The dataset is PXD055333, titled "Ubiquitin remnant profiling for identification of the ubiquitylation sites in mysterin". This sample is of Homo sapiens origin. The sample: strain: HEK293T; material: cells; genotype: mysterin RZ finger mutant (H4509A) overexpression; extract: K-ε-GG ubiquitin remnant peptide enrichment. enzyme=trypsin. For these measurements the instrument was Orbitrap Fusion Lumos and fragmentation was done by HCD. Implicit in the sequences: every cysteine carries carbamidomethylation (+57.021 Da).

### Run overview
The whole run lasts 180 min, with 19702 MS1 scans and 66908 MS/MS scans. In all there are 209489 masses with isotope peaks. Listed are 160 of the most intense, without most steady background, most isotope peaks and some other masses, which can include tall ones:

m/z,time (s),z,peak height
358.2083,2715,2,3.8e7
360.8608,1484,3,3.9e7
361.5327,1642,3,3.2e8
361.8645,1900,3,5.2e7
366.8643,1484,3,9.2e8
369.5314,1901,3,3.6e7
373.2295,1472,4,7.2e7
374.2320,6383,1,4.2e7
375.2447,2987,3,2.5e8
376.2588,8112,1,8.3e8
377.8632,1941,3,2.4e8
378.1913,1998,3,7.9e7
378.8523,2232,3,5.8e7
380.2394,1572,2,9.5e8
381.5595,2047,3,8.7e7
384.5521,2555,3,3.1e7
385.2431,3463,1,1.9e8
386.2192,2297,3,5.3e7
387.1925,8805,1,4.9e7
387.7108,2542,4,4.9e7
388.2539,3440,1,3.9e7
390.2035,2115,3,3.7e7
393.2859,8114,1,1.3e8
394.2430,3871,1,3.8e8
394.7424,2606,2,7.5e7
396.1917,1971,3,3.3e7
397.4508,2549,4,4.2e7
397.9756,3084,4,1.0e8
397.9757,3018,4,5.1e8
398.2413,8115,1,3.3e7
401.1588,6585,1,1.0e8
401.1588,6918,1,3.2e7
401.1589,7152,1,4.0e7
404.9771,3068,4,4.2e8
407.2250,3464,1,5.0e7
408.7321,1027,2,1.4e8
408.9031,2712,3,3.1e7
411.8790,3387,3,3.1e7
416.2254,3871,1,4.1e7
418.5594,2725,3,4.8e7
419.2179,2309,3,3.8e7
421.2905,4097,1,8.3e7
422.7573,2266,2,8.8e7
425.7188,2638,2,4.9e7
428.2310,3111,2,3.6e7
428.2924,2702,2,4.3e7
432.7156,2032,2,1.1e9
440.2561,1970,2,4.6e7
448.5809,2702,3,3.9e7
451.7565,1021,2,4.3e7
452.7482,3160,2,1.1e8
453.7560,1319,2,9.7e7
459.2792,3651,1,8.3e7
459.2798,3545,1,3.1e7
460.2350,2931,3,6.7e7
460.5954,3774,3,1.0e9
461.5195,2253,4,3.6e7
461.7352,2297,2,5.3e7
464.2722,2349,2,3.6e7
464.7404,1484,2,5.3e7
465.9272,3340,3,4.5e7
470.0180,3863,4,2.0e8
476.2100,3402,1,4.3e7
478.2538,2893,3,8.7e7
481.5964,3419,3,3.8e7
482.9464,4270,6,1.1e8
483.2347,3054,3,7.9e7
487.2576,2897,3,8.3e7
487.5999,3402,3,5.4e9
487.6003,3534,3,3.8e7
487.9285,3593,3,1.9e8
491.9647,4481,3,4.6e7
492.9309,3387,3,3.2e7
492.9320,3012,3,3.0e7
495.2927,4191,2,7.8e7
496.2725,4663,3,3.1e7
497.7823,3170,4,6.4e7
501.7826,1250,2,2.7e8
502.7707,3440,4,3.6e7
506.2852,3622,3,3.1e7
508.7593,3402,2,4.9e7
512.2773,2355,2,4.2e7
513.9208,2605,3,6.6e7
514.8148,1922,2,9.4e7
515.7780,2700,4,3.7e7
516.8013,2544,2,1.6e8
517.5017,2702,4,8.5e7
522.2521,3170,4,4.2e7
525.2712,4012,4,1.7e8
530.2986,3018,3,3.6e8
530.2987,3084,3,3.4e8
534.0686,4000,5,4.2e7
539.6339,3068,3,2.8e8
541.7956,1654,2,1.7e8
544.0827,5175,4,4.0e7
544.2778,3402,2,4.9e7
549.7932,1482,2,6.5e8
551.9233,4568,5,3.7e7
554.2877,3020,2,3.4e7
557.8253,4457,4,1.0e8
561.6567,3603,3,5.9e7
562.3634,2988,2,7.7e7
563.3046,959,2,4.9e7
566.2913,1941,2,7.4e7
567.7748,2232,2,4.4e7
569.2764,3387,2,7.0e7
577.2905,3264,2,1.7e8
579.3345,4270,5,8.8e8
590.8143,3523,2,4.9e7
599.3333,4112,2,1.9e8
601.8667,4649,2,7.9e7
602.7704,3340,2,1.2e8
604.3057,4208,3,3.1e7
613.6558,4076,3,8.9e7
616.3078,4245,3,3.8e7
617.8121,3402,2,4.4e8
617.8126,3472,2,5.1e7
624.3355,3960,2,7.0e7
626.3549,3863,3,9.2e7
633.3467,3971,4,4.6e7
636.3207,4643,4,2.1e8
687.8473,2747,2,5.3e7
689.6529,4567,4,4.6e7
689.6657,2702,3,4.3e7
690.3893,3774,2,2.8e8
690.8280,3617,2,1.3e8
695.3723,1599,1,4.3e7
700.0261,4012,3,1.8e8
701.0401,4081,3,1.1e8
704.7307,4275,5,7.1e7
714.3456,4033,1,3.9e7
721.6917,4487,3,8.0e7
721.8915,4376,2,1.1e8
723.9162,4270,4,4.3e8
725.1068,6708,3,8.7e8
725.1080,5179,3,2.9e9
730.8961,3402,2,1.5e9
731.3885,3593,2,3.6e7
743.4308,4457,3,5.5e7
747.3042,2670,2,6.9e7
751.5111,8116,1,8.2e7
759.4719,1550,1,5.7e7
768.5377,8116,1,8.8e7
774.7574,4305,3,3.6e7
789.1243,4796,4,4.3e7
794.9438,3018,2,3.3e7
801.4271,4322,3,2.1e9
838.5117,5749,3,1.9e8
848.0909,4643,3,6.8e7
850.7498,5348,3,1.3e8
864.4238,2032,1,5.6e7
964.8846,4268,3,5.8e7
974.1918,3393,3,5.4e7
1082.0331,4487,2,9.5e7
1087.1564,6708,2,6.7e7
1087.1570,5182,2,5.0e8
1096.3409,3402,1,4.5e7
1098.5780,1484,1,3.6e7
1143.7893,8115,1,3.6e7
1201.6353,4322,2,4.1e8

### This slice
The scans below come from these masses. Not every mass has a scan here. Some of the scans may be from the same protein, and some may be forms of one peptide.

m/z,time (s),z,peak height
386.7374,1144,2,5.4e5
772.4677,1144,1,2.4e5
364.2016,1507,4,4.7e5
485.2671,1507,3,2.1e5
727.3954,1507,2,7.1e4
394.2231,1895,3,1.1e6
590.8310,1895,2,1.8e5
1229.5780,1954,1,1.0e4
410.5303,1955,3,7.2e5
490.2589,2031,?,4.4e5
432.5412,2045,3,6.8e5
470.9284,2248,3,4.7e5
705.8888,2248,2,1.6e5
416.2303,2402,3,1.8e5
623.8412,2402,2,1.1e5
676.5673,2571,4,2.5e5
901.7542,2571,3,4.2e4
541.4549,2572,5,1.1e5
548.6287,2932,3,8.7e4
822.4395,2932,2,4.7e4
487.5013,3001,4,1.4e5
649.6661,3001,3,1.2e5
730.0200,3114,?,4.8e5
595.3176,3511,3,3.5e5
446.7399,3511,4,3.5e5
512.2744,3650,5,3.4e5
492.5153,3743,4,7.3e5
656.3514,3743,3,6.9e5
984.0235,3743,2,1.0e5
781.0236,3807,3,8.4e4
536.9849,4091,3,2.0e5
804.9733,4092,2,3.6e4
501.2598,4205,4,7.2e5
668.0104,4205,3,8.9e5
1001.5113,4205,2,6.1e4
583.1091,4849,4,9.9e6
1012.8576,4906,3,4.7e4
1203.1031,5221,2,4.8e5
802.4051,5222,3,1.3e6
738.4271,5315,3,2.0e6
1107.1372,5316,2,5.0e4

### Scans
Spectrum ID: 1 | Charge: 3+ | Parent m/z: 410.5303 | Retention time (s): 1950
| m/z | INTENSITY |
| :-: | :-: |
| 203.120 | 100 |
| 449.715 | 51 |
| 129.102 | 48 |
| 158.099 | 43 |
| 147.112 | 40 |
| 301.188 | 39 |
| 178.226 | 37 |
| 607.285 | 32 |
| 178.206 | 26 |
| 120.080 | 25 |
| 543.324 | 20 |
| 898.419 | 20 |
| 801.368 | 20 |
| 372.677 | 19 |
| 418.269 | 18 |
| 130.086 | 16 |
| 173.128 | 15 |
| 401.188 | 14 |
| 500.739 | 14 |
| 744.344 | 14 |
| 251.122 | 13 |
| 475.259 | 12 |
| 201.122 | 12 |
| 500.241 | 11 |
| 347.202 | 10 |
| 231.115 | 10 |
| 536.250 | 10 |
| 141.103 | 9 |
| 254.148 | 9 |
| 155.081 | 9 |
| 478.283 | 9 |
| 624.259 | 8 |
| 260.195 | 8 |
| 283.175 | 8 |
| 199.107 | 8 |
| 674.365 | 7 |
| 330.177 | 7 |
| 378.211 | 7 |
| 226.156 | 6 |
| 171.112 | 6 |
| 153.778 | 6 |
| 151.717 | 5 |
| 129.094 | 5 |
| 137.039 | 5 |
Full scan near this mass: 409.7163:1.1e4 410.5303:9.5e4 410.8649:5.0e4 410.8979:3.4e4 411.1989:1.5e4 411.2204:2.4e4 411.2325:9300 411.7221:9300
Identified fragments: {"y1": 147.112, "y3": 301.188, "y7": 744.344, "y7++": 372.677, "y8": 801.368, "y8++": 401.188, "y1-H2O": 129.102, "y1-NH3": 130.086, "y3-H2O": 283.175}
Candidate sequences:
- GEK[GG]GEQGEPGK (90%)
Protein: Collagen alpha-5(IV) chain (COL4A5, P29400)

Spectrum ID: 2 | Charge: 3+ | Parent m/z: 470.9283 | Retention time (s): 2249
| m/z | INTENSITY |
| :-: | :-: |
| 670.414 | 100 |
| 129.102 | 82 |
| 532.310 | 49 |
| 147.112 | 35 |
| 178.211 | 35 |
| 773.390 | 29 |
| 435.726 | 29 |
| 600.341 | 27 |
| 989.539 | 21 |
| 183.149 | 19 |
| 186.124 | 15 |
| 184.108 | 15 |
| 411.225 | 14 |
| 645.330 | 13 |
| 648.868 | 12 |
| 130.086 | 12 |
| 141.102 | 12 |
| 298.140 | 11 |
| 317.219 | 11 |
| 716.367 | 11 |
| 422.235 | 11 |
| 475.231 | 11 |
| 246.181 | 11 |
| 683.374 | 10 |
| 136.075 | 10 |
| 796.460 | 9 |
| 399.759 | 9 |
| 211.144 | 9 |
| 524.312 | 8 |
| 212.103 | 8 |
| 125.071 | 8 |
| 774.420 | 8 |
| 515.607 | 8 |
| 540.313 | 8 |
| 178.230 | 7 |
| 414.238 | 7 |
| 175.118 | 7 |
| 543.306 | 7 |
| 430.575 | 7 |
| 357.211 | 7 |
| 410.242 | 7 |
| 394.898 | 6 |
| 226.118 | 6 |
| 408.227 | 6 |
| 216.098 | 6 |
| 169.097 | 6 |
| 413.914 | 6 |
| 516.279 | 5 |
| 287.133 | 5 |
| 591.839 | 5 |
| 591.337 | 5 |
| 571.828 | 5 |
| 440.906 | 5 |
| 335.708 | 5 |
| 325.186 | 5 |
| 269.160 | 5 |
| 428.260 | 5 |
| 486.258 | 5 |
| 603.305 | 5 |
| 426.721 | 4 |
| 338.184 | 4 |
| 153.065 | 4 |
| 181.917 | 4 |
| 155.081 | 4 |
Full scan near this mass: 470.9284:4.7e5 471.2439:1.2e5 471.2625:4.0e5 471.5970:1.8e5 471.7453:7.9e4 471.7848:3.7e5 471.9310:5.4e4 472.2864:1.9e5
Identified fragments: {"y1": 147.112, "y2": 246.181, "y3": 317.219, "y5": 532.310, "y8": 989.539, "y10++": 600.341, "y11++": 648.868, "b2": 212.103, "b4": 422.235, "y1-H2O": 129.102, "y1-NH3": 130.086, "y9-NH3++": 543.306, "y10-H2O++": 591.337, "a2": 184.108, "internal SQA": 287.133, "internal PIN": 325.186, "y10-H2O++ isotope": 591.839}
Candidate sequences:
- NPPINTK[GG]SQAVK (99%)
Protein: Actin-related protein 2/3 complex subunit 5 (ARPC5, O15511)

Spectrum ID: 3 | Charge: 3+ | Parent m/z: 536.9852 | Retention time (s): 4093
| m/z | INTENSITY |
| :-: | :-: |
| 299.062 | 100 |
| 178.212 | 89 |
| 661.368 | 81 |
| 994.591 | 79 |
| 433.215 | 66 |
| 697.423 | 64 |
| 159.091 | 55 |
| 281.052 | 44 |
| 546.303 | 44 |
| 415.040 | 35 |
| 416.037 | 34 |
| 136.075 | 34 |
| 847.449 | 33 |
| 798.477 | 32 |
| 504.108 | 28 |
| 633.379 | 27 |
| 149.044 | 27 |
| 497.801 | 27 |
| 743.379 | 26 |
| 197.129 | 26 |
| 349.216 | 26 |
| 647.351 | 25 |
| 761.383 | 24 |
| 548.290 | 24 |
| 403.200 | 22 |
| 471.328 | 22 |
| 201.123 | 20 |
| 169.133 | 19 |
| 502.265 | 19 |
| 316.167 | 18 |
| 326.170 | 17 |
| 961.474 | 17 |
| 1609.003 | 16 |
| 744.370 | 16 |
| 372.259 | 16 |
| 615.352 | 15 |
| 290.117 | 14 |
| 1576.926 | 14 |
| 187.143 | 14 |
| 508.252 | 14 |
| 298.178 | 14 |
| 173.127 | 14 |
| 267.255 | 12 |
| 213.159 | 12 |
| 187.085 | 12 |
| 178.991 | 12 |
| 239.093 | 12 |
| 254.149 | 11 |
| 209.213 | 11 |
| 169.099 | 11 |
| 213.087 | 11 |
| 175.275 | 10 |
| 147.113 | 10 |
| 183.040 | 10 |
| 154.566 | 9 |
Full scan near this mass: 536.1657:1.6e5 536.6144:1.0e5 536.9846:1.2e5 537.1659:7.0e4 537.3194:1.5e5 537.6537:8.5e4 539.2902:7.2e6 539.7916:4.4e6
Identified fragments: {"y1": 147.113, "y3": 372.259, "y4": 471.328, "y6": 697.423, "y6++": 349.216, "y7": 798.477, "y9": 994.591, "y9++": 497.801, "b2": 201.123, "b4": 403.200, "b6": 615.352, "b3-H2O": 254.149, "a2": 173.127, "internal SAM": 290.117, "internal PVT": 298.178, "internal AML": 316.167, "internal PEV": 326.170}
Candidate sequences:
- LSAMLVPVTPEVKPK (99%)
Protein: High mobility group nucleosome-binding domain-containing protein 5 (HMGN5, P82970)

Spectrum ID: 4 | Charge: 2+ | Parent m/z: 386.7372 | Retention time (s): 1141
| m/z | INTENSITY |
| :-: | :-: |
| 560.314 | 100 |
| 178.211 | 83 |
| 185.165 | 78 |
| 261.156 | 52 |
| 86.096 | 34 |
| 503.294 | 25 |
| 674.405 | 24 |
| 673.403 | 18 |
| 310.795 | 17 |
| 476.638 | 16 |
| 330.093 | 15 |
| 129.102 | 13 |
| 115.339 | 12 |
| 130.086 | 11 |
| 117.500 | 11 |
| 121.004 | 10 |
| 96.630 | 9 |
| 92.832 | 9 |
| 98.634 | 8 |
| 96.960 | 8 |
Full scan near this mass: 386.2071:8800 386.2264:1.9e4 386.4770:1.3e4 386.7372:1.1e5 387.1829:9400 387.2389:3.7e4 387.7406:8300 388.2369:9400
Identified fragments: {"y3": 261.156, "y4": 503.294, "y5": 560.314, "y6": 673.403, "y1-H2O": 129.102, "y1-NH3": 130.086, "a2": 185.165, "immonium L/I": 86.096}
Candidate sequences:
- VIGK[GG]GGK (98%)
Protein: Insulin-like growth factor 2 mRNA-binding protein 1 (IGF2BP1, Q9NZI8) (or a close relative)

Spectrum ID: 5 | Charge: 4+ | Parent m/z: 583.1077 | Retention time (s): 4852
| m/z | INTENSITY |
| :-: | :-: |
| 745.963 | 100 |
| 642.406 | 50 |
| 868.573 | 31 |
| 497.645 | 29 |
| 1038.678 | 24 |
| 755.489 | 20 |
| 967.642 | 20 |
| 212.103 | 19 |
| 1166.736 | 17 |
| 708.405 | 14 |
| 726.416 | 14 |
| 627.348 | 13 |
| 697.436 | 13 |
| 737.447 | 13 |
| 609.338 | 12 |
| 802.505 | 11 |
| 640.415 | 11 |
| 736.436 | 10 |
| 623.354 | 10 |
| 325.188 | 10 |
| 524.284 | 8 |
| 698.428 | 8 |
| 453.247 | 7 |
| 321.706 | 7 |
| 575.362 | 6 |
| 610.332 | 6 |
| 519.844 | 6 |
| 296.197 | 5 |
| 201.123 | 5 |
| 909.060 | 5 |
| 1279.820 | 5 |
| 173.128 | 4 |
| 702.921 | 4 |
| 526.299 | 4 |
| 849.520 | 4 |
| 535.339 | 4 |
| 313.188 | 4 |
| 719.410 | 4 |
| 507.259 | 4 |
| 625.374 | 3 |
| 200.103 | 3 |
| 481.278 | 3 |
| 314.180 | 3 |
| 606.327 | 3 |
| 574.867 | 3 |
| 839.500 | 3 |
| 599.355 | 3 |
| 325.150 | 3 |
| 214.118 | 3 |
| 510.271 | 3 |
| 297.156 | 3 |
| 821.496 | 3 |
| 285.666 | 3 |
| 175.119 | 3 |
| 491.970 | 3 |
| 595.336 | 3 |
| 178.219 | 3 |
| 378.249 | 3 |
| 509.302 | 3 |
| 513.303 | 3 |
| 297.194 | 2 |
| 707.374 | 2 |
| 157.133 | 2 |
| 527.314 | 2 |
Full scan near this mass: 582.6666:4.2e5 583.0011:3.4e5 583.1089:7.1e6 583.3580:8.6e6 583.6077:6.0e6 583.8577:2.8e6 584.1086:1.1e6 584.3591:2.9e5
Identified fragments: -
Candidate sequences: unknown

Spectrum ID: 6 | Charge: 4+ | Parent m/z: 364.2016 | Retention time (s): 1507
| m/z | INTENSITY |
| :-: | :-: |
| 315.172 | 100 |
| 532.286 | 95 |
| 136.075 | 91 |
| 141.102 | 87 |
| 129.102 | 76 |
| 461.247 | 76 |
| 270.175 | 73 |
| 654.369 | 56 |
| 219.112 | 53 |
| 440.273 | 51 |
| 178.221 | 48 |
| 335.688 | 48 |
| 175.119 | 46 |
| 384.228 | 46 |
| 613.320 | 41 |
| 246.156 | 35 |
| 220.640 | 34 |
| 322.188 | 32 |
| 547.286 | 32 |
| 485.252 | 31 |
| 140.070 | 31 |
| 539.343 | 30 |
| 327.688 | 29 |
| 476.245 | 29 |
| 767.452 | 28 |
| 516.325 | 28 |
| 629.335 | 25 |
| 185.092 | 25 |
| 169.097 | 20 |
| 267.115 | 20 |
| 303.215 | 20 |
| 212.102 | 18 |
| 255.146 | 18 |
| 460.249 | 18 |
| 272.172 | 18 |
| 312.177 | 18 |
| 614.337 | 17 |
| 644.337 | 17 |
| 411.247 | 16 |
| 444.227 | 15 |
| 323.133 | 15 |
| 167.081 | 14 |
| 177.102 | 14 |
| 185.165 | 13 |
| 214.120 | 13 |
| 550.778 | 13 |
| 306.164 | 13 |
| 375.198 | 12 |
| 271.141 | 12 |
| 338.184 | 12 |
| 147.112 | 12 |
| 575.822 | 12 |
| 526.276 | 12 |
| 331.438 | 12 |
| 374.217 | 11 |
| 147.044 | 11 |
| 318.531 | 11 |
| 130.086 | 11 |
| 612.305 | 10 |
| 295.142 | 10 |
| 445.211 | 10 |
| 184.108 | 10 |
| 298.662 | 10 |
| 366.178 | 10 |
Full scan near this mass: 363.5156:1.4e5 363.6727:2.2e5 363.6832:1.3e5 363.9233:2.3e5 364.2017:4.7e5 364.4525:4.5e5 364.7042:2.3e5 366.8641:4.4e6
Identified fragments: {"y1": 147.112, "y2": 303.215, "y3": 440.273, "y3++": 220.640, "y4": 539.343, "y4++": 270.175, "y5": 654.369, "y5++": 327.688, "y6": 767.452, "y6++": 384.228, "y1-H2O": 129.102, "y1-NH3": 130.086, "b2-H2O": 212.102}
Candidate sequences:
- QTQSK[GG]IDVHRK (99%)
Protein: Insulin-like growth factor 2 mRNA-binding protein 1 (IGF2BP1, Q9NZI8) (or a close relative)

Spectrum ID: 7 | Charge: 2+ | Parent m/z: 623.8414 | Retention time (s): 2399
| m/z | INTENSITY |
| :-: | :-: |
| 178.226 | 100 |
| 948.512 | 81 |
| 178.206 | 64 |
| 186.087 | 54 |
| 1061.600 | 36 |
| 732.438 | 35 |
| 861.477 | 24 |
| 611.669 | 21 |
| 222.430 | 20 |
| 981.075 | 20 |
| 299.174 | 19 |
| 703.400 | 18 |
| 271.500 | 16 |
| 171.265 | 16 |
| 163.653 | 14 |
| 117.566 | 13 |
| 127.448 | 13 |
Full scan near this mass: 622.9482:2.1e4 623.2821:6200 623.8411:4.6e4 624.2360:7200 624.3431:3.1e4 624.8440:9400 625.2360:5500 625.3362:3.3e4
Identified fragments: {"y5": 732.438, "y6": 861.477, "y7": 948.512, "y8": 1061.600, "b2": 186.087, "b3": 299.174}
Candidate sequences:
- GQISETLK[GG]TR (90%)
Protein: Hexokinase-1 (HK1, P19367)

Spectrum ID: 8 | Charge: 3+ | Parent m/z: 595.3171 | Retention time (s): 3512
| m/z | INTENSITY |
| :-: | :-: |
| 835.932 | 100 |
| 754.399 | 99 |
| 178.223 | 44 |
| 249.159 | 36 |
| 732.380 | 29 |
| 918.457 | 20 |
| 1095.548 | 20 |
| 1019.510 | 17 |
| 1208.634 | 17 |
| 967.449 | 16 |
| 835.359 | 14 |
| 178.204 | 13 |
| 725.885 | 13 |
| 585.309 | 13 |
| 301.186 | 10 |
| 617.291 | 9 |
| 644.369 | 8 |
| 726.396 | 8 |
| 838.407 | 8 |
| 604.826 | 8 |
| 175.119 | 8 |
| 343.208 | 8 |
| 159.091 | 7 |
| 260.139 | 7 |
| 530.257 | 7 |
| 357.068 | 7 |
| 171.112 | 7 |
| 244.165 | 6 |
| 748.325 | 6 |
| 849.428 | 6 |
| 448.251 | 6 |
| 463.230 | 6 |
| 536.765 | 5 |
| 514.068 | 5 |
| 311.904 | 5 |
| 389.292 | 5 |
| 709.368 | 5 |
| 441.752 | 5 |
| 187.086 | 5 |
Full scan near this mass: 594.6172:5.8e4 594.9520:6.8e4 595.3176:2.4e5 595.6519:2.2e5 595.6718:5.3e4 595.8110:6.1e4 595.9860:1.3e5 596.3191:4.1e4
Identified fragments: {"y2": 244.165, "y3": 301.186, "y4": 448.251, "y6": 709.368, "y7": 838.407, "y8": 967.449, "y9": 1095.548, "y10": 1208.634, "y10++": 604.826, "y11++": 725.885, "y12++": 754.399, "y13++": 835.932, "a2": 249.159, "internal YGK[GG]": 463.230}
Candidate sequences:
- IYGK[GG]LKEENFFGPK (99%)
Protein: Insulin-like growth factor 2 mRNA-binding protein 1 (IGF2BP1, Q9NZI8)

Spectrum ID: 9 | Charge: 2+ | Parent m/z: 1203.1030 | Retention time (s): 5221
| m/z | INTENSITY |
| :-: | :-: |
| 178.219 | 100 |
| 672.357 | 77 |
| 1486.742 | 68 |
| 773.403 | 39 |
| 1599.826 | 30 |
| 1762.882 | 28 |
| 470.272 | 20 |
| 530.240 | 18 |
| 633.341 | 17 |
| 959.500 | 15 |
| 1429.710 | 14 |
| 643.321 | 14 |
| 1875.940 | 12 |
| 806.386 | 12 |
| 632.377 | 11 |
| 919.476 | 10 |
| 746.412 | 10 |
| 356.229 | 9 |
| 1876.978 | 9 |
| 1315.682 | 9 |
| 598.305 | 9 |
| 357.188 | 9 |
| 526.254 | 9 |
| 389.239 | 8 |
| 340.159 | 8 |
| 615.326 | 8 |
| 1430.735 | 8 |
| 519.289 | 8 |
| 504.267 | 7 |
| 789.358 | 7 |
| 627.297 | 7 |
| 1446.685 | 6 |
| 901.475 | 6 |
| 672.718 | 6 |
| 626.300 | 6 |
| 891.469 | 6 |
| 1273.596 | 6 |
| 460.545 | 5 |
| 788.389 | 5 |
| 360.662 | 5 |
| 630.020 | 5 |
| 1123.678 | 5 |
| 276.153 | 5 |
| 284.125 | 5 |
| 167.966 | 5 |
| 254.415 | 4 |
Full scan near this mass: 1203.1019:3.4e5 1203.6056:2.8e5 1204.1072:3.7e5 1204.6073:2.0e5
Identified fragments: {"y2": 276.153, "y3": 389.239, "y4": 504.267, "y6": 672.357, "y7": 773.403, "y9": 959.500, "y12": 1315.682, "y13": 1429.710, "y14": 1486.742, "y15": 1599.826, "y16": 1762.882, "y17": 1875.940, "b3": 530.240, "b4": 643.321, "b5": 806.386, "b6": 919.476, "b11": 1446.685, "b4-NH3": 626.300, "b5-NH3": 789.358, "a4": 615.326, "a6": 891.469, "internal PAD": 284.125, "internal K[GG]L": 356.229, "internal NK[GG]": 357.188, "internal NK[GG]L": 470.272, "internal K[GG]LY": 519.289, "internal PADLE": 526.254, "internal K[GG]LYI": 632.377}
Candidate sequences:
- [Acetyl]-MNK[GG]LYIGNLNESVTPADLEK (99%)
Protein: Insulin-like growth factor 2 mRNA-binding protein 1 (IGF2BP1, Q9NZI8)

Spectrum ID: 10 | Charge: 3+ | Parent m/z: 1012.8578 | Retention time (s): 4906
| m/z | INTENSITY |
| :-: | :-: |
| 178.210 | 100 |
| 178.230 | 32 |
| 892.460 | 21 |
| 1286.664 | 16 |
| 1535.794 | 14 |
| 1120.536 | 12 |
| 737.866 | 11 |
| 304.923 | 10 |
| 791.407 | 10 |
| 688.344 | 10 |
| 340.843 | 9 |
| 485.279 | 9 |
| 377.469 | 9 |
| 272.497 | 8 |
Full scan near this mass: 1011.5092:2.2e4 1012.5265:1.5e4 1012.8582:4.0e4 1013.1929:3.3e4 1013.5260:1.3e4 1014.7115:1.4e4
Identified fragments: {"y6": 791.407, "y7": 892.460, "y13": 1535.794, "b4": 485.279, "b10": 1286.664}
Candidate sequences:
- KVEQDTETK[GG]ITISSLQDLTLYNPER with an M+1 precursor (45%)
- K[GG]VEQDTETKITISSLQDLTLYNPER with an M+1 precursor (10%)
Protein: Insulin-like growth factor 2 mRNA-binding protein 1 (IGF2BP1, Q9NZI8), if the peptide is right

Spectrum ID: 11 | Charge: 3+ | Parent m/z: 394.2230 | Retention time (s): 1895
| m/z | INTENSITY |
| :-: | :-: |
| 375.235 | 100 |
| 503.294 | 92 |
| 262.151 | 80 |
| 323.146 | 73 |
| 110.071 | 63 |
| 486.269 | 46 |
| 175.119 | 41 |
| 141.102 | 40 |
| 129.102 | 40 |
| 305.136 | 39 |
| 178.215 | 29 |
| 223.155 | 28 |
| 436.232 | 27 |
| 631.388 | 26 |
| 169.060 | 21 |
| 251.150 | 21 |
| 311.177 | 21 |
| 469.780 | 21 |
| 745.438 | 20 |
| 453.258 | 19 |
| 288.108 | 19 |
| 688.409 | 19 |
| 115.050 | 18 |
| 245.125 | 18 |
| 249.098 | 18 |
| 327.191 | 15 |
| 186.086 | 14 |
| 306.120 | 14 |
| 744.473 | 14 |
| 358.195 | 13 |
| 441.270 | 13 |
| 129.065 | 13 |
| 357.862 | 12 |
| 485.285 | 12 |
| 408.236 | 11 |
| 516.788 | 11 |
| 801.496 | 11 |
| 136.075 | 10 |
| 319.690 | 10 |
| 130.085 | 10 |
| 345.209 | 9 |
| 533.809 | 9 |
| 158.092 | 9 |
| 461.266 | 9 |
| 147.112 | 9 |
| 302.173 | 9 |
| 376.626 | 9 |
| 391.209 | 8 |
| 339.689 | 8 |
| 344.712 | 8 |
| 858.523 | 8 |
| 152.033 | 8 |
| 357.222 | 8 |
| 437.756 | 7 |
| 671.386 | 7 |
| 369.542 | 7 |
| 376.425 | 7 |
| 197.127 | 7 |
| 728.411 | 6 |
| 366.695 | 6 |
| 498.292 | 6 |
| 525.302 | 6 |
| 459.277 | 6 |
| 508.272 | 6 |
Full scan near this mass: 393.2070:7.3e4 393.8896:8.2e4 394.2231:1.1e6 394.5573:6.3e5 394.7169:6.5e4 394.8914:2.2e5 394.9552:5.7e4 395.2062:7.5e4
Identified fragments: {"y1": 175.119, "y2": 262.151, "y3": 375.235, "y4": 503.294, "y5": 745.438, "y6": 858.523, "y7++": 498.292, "b2": 186.086, "b3": 323.146, "b4": 436.232, "b5++": 339.689, "y2-NH3": 245.125, "y3-H2O": 357.222, "y4-H2O": 485.285, "y4-NH3": 486.269, "y5-NH3": 728.411, "b2-NH3": 169.060, "b3-H2O": 305.136, "b3-NH3": 306.120, "a2": 158.092, "a4": 408.236, "internal HI-CO": 223.155, "internal HI": 251.150, "immonium H": 110.071}
Candidate sequences:
- GQHIK[GG]QLSR (99%)
Protein: Insulin-like growth factor 2 mRNA-binding protein 1 (IGF2BP1, Q9NZI8) (or a close relative)

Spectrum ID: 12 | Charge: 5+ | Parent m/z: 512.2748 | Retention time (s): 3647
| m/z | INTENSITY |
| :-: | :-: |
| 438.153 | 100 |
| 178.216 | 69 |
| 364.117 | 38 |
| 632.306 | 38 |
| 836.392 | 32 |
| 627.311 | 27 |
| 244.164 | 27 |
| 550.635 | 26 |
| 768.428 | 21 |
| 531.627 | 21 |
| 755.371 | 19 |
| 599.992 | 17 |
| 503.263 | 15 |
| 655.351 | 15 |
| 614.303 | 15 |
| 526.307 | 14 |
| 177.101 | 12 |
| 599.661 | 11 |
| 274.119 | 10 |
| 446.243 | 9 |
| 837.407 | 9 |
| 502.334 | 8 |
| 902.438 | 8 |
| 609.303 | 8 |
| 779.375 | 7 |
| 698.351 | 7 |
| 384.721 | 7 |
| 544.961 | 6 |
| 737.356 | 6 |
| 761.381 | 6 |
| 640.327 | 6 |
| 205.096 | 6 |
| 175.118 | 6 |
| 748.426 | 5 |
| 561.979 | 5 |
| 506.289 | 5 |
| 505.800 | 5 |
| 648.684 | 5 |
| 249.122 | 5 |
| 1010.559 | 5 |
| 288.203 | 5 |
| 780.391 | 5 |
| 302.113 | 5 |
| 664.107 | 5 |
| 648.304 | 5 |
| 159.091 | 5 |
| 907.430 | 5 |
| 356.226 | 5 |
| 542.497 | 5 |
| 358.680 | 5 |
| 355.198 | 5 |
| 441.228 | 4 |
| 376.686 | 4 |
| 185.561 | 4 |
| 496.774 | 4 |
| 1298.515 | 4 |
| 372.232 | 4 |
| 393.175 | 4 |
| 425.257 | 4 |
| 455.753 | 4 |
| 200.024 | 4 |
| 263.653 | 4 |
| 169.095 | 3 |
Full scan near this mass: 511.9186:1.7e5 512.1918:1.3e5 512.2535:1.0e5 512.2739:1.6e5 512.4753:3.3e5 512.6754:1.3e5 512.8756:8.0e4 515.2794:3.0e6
Identified fragments: {"y1": 175.118, "y2": 288.203, "y3": 425.257, "y4": 526.307, "y5": 655.351, "y6": 768.428, "y6++": 384.721, "y7": 1010.559, "y7++": 505.800, "y11++": 748.426, "y12+++": 531.627, "y13+++": 550.635, "y14+++": 599.661, "y15+++": 648.684, "b5": 614.303, "b6": 761.381, "internal PKE": 355.198, "y14+++ isotope": 599.992}
Candidate sequences:
- LKEENFFGPKEEVK[GG]LETHIR (65%)
- LKEENFFGPK[GG]EEVKLETHIR (25%)
- LK[GG]EENFFGPKEEVKLETHIR (5%)
Protein: Insulin-like growth factor 2 mRNA-binding protein 1 (IGF2BP1, Q9NZI8)

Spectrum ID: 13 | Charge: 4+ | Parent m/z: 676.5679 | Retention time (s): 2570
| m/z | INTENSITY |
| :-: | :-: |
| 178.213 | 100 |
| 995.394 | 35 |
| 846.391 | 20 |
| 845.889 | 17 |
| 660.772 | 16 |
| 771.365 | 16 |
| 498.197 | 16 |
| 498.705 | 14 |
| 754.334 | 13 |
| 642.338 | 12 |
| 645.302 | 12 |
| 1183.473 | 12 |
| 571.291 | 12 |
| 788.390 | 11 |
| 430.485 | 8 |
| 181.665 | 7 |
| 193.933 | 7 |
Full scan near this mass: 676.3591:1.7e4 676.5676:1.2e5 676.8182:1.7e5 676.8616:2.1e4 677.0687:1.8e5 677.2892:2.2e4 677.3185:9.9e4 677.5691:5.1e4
Identified fragments: {"y9": 995.394, "y9++": 498.197, "y11": 1183.473, "y12++": 660.772, "y16++": 845.889, "y21+++": 754.334, "b6": 571.291, "b8": 771.365, "y16++ isotope": 846.391}
Candidate sequences:
- KENAGAAEK[GG]AISVHSTPEGCSSACK (85%)
Protein: Insulin-like growth factor 2 mRNA-binding protein 1 (IGF2BP1, Q9NZI8)

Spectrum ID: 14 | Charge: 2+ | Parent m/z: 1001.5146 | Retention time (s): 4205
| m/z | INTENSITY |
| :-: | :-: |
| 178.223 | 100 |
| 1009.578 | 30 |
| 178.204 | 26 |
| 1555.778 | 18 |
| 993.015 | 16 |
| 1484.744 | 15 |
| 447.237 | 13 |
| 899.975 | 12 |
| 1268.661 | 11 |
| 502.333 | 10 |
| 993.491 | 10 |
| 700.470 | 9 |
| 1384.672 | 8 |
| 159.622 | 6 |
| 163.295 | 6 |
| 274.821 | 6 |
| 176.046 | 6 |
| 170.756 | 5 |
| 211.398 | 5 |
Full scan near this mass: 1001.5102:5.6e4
Identified fragments: {"y4": 502.333, "y6": 700.470, "y9": 1009.578, "y11": 1268.661, "y13": 1484.744, "y14": 1555.778, "b3": 447.237}
Candidate sequences:
- GFK[GG]ATDCVGHDVVTLLR (90%)
Protein: Hexokinase-1 (HK1, P19367)

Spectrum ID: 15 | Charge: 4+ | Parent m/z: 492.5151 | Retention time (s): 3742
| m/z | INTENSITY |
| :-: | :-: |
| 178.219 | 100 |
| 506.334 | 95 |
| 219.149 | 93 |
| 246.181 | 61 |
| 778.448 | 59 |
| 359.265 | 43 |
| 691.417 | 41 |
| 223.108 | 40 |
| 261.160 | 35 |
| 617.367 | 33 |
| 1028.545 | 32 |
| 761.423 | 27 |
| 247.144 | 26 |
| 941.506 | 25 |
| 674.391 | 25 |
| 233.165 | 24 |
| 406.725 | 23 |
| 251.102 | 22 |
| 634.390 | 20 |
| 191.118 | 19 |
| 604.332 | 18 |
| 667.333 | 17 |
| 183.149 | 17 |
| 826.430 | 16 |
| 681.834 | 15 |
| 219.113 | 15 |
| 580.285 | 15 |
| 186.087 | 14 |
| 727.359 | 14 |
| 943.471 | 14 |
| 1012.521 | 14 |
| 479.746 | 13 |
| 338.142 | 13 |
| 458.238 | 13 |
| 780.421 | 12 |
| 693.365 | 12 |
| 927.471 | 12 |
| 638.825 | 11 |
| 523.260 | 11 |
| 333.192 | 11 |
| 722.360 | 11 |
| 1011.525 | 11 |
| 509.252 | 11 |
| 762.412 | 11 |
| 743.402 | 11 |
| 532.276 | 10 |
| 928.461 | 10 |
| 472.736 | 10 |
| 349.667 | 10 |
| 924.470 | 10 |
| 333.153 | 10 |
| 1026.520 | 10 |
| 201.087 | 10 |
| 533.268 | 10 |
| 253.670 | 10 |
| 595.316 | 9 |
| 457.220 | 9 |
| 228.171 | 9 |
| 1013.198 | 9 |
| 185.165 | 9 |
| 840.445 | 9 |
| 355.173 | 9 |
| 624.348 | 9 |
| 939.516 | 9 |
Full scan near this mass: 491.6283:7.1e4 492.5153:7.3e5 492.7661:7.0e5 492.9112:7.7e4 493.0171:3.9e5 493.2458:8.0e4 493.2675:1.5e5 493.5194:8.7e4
Identified fragments: {"y2": 246.181, "y3": 359.265, "y4": 506.334, "y4++": 253.670, "y5": 634.390, "y6": 691.417, "y7": 778.448, "y8": 941.506, "y9": 1028.545, "b2": 247.144, "b6": 826.430, "b7": 939.516, "b8": 1026.520, "b10++": 638.825, "b11++": 667.333, "y2-H2O": 228.171, "y5-NH3": 617.367, "y6-NH3": 674.391, "y7-NH3": 761.423, "y8-NH3": 924.470, "y9-NH3": 1011.525, "b12-H2O++": 722.360, "a2": 219.149, "internal GQ": 186.087, "internal FA-CO": 191.118, "internal AE": 201.087, "internal FA": 219.113, "internal SY-CO": 223.108, "internal FL-CO": 233.165, "internal SY": 251.102, "internal FL": 261.160, "internal GQF": 333.153, "internal AEHK[GG]": 580.285, "y9-NH3 isotope": 1012.521}
Candidate sequences:
- VFAEHK[GG]ISYSGQFLVK (99%)
Protein: Insulin-like growth factor 2 mRNA-binding protein 1 (IGF2BP1, Q9NZI8)

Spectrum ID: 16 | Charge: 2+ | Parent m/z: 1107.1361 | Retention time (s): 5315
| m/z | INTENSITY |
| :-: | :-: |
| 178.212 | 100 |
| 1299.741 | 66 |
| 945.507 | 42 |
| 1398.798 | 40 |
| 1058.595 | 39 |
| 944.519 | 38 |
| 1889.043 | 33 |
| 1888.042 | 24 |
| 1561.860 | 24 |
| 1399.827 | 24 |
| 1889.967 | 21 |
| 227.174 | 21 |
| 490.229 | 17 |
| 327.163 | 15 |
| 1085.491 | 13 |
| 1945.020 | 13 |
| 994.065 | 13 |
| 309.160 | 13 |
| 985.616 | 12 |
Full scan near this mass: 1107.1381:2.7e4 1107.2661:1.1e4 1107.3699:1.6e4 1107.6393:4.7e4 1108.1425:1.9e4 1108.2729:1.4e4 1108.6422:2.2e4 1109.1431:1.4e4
Identified fragments: {"y8": 945.507, "y9": 1058.595, "y12": 1299.741, "y13": 1398.798, "y14": 1561.860, "y17": 1888.042, "y17++": 944.519, "y18++": 994.065, "b2": 227.174, "internal PTQ": 327.163, "internal PTQY": 490.229, "y17 isotope": 1889.043}
Candidate sequences:
- LLVPTQYVGAIIGK[GG]EGATIR (90%)
Protein: Insulin-like growth factor 2 mRNA-binding protein 1 (IGF2BP1, Q9NZI8)

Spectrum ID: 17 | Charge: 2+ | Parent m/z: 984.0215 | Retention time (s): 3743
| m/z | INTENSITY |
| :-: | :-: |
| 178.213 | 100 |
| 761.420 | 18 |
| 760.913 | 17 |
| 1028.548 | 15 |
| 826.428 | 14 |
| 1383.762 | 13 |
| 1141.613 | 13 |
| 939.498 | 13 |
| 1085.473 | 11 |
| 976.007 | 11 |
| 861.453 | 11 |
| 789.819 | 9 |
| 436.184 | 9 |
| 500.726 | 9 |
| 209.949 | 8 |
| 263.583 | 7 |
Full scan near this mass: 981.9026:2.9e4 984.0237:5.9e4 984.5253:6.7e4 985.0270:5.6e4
Same neutral mass as scan 15, in a different charge state and at about the same time. Shared peaks include scan 15's b6, b7 and y9.
Identified fragments: {"y9": 1028.548, "y10": 1141.613, "y11": 1383.762, "y12++": 760.913, "b6": 826.428, "b7": 939.498, "b14++": 861.453, "y7-NH3": 761.420, "internal YSGQ": 436.184}
Candidate sequences:
- VFAEHK[GG]ISYSGQFLVK (90%)
Protein: Insulin-like growth factor 2 mRNA-binding protein 1 (IGF2BP1, Q9NZI8)

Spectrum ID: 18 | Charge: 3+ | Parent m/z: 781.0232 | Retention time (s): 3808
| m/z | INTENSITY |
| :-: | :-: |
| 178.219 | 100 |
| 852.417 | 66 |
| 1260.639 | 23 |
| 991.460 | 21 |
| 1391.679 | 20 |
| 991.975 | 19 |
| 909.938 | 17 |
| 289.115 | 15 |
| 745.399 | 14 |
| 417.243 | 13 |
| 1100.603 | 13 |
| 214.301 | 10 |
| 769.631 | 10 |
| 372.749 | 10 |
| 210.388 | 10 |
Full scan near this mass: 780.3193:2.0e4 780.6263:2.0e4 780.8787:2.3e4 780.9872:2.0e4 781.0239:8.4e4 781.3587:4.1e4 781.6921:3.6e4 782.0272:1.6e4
Identified fragments: {"y3": 417.243, "y8": 1100.603, "y9": 1260.639, "y10": 1391.679, "y13++": 852.417, "y14++": 909.938, "y15++": 991.460, "b3": 289.115}
Candidate sequences:
- SSNAYDPSQMCAEK[GG]QLELR (90%)
Protein: Bromodomain adjacent to zinc finger domain protein 1A (BAZ1A, Q9NRL2)

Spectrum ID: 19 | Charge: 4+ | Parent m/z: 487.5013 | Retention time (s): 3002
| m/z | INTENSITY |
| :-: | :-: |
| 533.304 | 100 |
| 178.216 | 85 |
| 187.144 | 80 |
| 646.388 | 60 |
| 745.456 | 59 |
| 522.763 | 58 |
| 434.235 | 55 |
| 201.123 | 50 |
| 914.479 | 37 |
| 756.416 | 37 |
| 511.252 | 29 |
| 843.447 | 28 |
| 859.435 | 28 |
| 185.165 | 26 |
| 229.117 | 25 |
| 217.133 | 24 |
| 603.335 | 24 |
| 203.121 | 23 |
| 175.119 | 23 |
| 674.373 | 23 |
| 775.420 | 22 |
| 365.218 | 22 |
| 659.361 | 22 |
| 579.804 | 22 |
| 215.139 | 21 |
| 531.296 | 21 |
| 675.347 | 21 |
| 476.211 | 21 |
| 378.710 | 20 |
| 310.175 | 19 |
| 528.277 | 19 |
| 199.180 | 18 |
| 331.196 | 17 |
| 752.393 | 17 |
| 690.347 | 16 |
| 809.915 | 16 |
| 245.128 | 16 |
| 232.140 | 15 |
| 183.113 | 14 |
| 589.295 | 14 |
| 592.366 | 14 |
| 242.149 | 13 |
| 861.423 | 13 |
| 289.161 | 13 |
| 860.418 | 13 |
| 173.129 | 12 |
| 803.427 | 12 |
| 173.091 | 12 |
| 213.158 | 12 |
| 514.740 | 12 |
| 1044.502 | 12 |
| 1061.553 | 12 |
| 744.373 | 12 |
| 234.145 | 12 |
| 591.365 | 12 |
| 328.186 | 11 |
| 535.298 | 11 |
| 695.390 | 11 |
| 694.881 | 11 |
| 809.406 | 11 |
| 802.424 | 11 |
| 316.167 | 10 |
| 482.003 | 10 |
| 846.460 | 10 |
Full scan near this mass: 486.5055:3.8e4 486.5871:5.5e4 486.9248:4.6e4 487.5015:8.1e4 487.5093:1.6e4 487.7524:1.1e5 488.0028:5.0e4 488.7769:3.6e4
Identified fragments: {"y1": 175.119, "y2": 289.161, "y3": 531.296, "y4": 659.361, "y5": 756.416, "y5++": 378.710, "y6": 843.447, "y7": 914.479, "y8": 1061.553, "y9++": 579.804, "y14++": 860.418, "b5": 528.277, "b6": 675.347, "y8-NH3++": 522.763, "b5-NH3": 511.252, "internal PFA": 316.167}
Candidate sequences:
- KVEGNFNPFASPQK[GG]NR (99%)
Protein: Protein ILRUN (ILRUN, Q9H6K1)

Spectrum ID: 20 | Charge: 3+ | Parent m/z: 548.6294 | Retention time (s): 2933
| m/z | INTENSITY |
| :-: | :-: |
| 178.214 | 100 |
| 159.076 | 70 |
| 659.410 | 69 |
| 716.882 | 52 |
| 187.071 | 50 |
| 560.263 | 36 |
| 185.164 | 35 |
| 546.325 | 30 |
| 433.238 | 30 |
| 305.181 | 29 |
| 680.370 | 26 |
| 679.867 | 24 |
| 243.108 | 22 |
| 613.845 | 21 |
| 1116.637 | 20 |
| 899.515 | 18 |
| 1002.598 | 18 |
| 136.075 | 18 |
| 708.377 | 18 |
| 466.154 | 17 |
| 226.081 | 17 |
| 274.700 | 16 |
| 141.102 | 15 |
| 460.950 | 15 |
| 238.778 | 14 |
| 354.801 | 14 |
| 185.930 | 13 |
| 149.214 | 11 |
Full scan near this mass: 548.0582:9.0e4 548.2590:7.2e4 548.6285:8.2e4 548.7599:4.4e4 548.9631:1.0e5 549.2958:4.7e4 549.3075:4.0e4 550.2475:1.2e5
Identified fragments: {"y3": 305.181, "y4": 433.238, "y5": 546.325, "y6": 659.410, "y8": 1002.598, "y9": 1116.637, "y11++": 679.867, "b2": 187.071, "y10-H2O++": 613.845, "a2": 159.076, "internal NQ": 243.108, "y11++ isotope": 680.370}
Candidate sequences:
- DAVNQNTK[GG]LLQSAK (99%)
Protein: Eukaryotic elongation factor 2 kinase (EEF2K, O00418)

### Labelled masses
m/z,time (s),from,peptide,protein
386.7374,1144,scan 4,VIGK[GG]GGK,IGF2BP1 (or a close relative)
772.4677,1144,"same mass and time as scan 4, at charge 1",VIGK[GG]GGK,IGF2BP1 (or a close relative)
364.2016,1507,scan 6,QTQSK[GG]IDVHRK,IGF2BP1 (or a close relative)
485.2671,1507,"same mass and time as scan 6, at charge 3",QTQSK[GG]IDVHRK,IGF2BP1 (or a close relative)
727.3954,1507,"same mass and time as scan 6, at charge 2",QTQSK[GG]IDVHRK,IGF2BP1 (or a close relative)
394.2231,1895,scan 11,GQHIK[GG]QLSR,IGF2BP1 (or a close relative)
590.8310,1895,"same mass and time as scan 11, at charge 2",GQHIK[GG]QLSR,IGF2BP1 (or a close relative)
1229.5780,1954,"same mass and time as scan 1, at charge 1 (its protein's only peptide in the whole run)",GEK[GG]GEQGEPGK,COL4A5 (rests on one peptide)
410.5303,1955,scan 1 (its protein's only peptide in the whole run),GEK[GG]GEQGEPGK,COL4A5 (rests on one peptide)
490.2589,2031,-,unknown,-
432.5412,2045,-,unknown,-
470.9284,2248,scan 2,NPPINTK[GG]SQAVK,ARPC5
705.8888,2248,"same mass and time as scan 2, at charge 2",NPPINTK[GG]SQAVK,ARPC5
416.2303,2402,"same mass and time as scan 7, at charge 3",GQISETLK[GG]TR,HK1
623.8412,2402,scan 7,GQISETLK[GG]TR,HK1
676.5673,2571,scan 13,KENAGAAEK[GG]AISVHSTPEGCSSACK,IGF2BP1
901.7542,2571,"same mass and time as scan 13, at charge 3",KENAGAAEK[GG]AISVHSTPEGCSSACK,IGF2BP1
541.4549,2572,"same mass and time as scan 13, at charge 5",KENAGAAEK[GG]AISVHSTPEGCSSACK,IGF2BP1
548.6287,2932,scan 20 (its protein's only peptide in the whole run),DAVNQNTK[GG]LLQSAK,EEF2K (rests on one peptide)
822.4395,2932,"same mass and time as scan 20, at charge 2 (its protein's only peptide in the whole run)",DAVNQNTK[GG]LLQSAK,EEF2K (rests on one peptide)
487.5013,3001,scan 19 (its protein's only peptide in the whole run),KVEGNFNPFASPQK[GG]NR,ILRUN (rests on one peptide)
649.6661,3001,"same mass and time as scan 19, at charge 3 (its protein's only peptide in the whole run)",KVEGNFNPFASPQK[GG]NR,ILRUN (rests on one peptide)
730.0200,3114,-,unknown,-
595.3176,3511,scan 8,IYGK[GG]LKEENFFGPK,IGF2BP1
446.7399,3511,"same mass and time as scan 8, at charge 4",IYGK[GG]LKEENFFGPK,IGF2BP1
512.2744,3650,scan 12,LKEENFFGPKEEVK[GG]LETHIR (site uncertain),IGF2BP1
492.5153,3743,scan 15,VFAEHK[GG]ISYSGQFLVK,IGF2BP1
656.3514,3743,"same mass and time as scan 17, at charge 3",VFAEHK[GG]ISYSGQFLVK,IGF2BP1
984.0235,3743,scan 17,VFAEHK[GG]ISYSGQFLVK,IGF2BP1
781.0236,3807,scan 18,SSNAYDPSQMCAEK[GG]QLELR,BAZ1A
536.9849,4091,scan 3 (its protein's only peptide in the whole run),LSAMLVPVTPEVKPK,HMGN5 (rests on one peptide)
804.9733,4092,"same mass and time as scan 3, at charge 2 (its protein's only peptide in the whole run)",LSAMLVPVTPEVKPK,HMGN5 (rests on one peptide)
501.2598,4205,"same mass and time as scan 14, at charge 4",GFK[GG]ATDCVGHDVVTLLR,HK1
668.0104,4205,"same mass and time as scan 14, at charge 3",GFK[GG]ATDCVGHDVVTLLR,HK1
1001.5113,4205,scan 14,GFK[GG]ATDCVGHDVVTLLR,HK1
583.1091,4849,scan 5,unknown,-
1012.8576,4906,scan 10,KVEQDTETK[GG]ITISSLQDLTLYNPER with an M+1 precursor (only a guess),"IGF2BP1, if the peptide is right"
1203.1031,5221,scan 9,[Acetyl]-MNK[GG]LYIGNLNESVTPADLEK,IGF2BP1
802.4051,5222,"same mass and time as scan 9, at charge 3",[Acetyl]-MNK[GG]LYIGNLNESVTPADLEK,IGF2BP1
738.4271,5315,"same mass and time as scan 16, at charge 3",LLVPTQYVGAIIGK[GG]EGATIR,IGF2BP1
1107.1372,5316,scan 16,LLVPTQYVGAIIGK[GG]EGATIR,IGF2BP1

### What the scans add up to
- Scans 4, 6, 8, 9, 11, 12, 13, 15, 16 and 17: 9 peptides of Insulin-like growth factor 2 mRNA-binding protein 1 (IGF2BP1, Q9NZI8). These scans cover residues 1-36, 200-219, 224-258, 425-433, 470-493 and 502-508 of its 577 residues. 3 of the peptides could also come from a close relative. Scan 10 may belong here too.
- Scans 7 and 14: 2 peptides of Hexokinase-1 (HK1, P19367). These scans cover residues 622-638 and 770-779 of its 917 residues.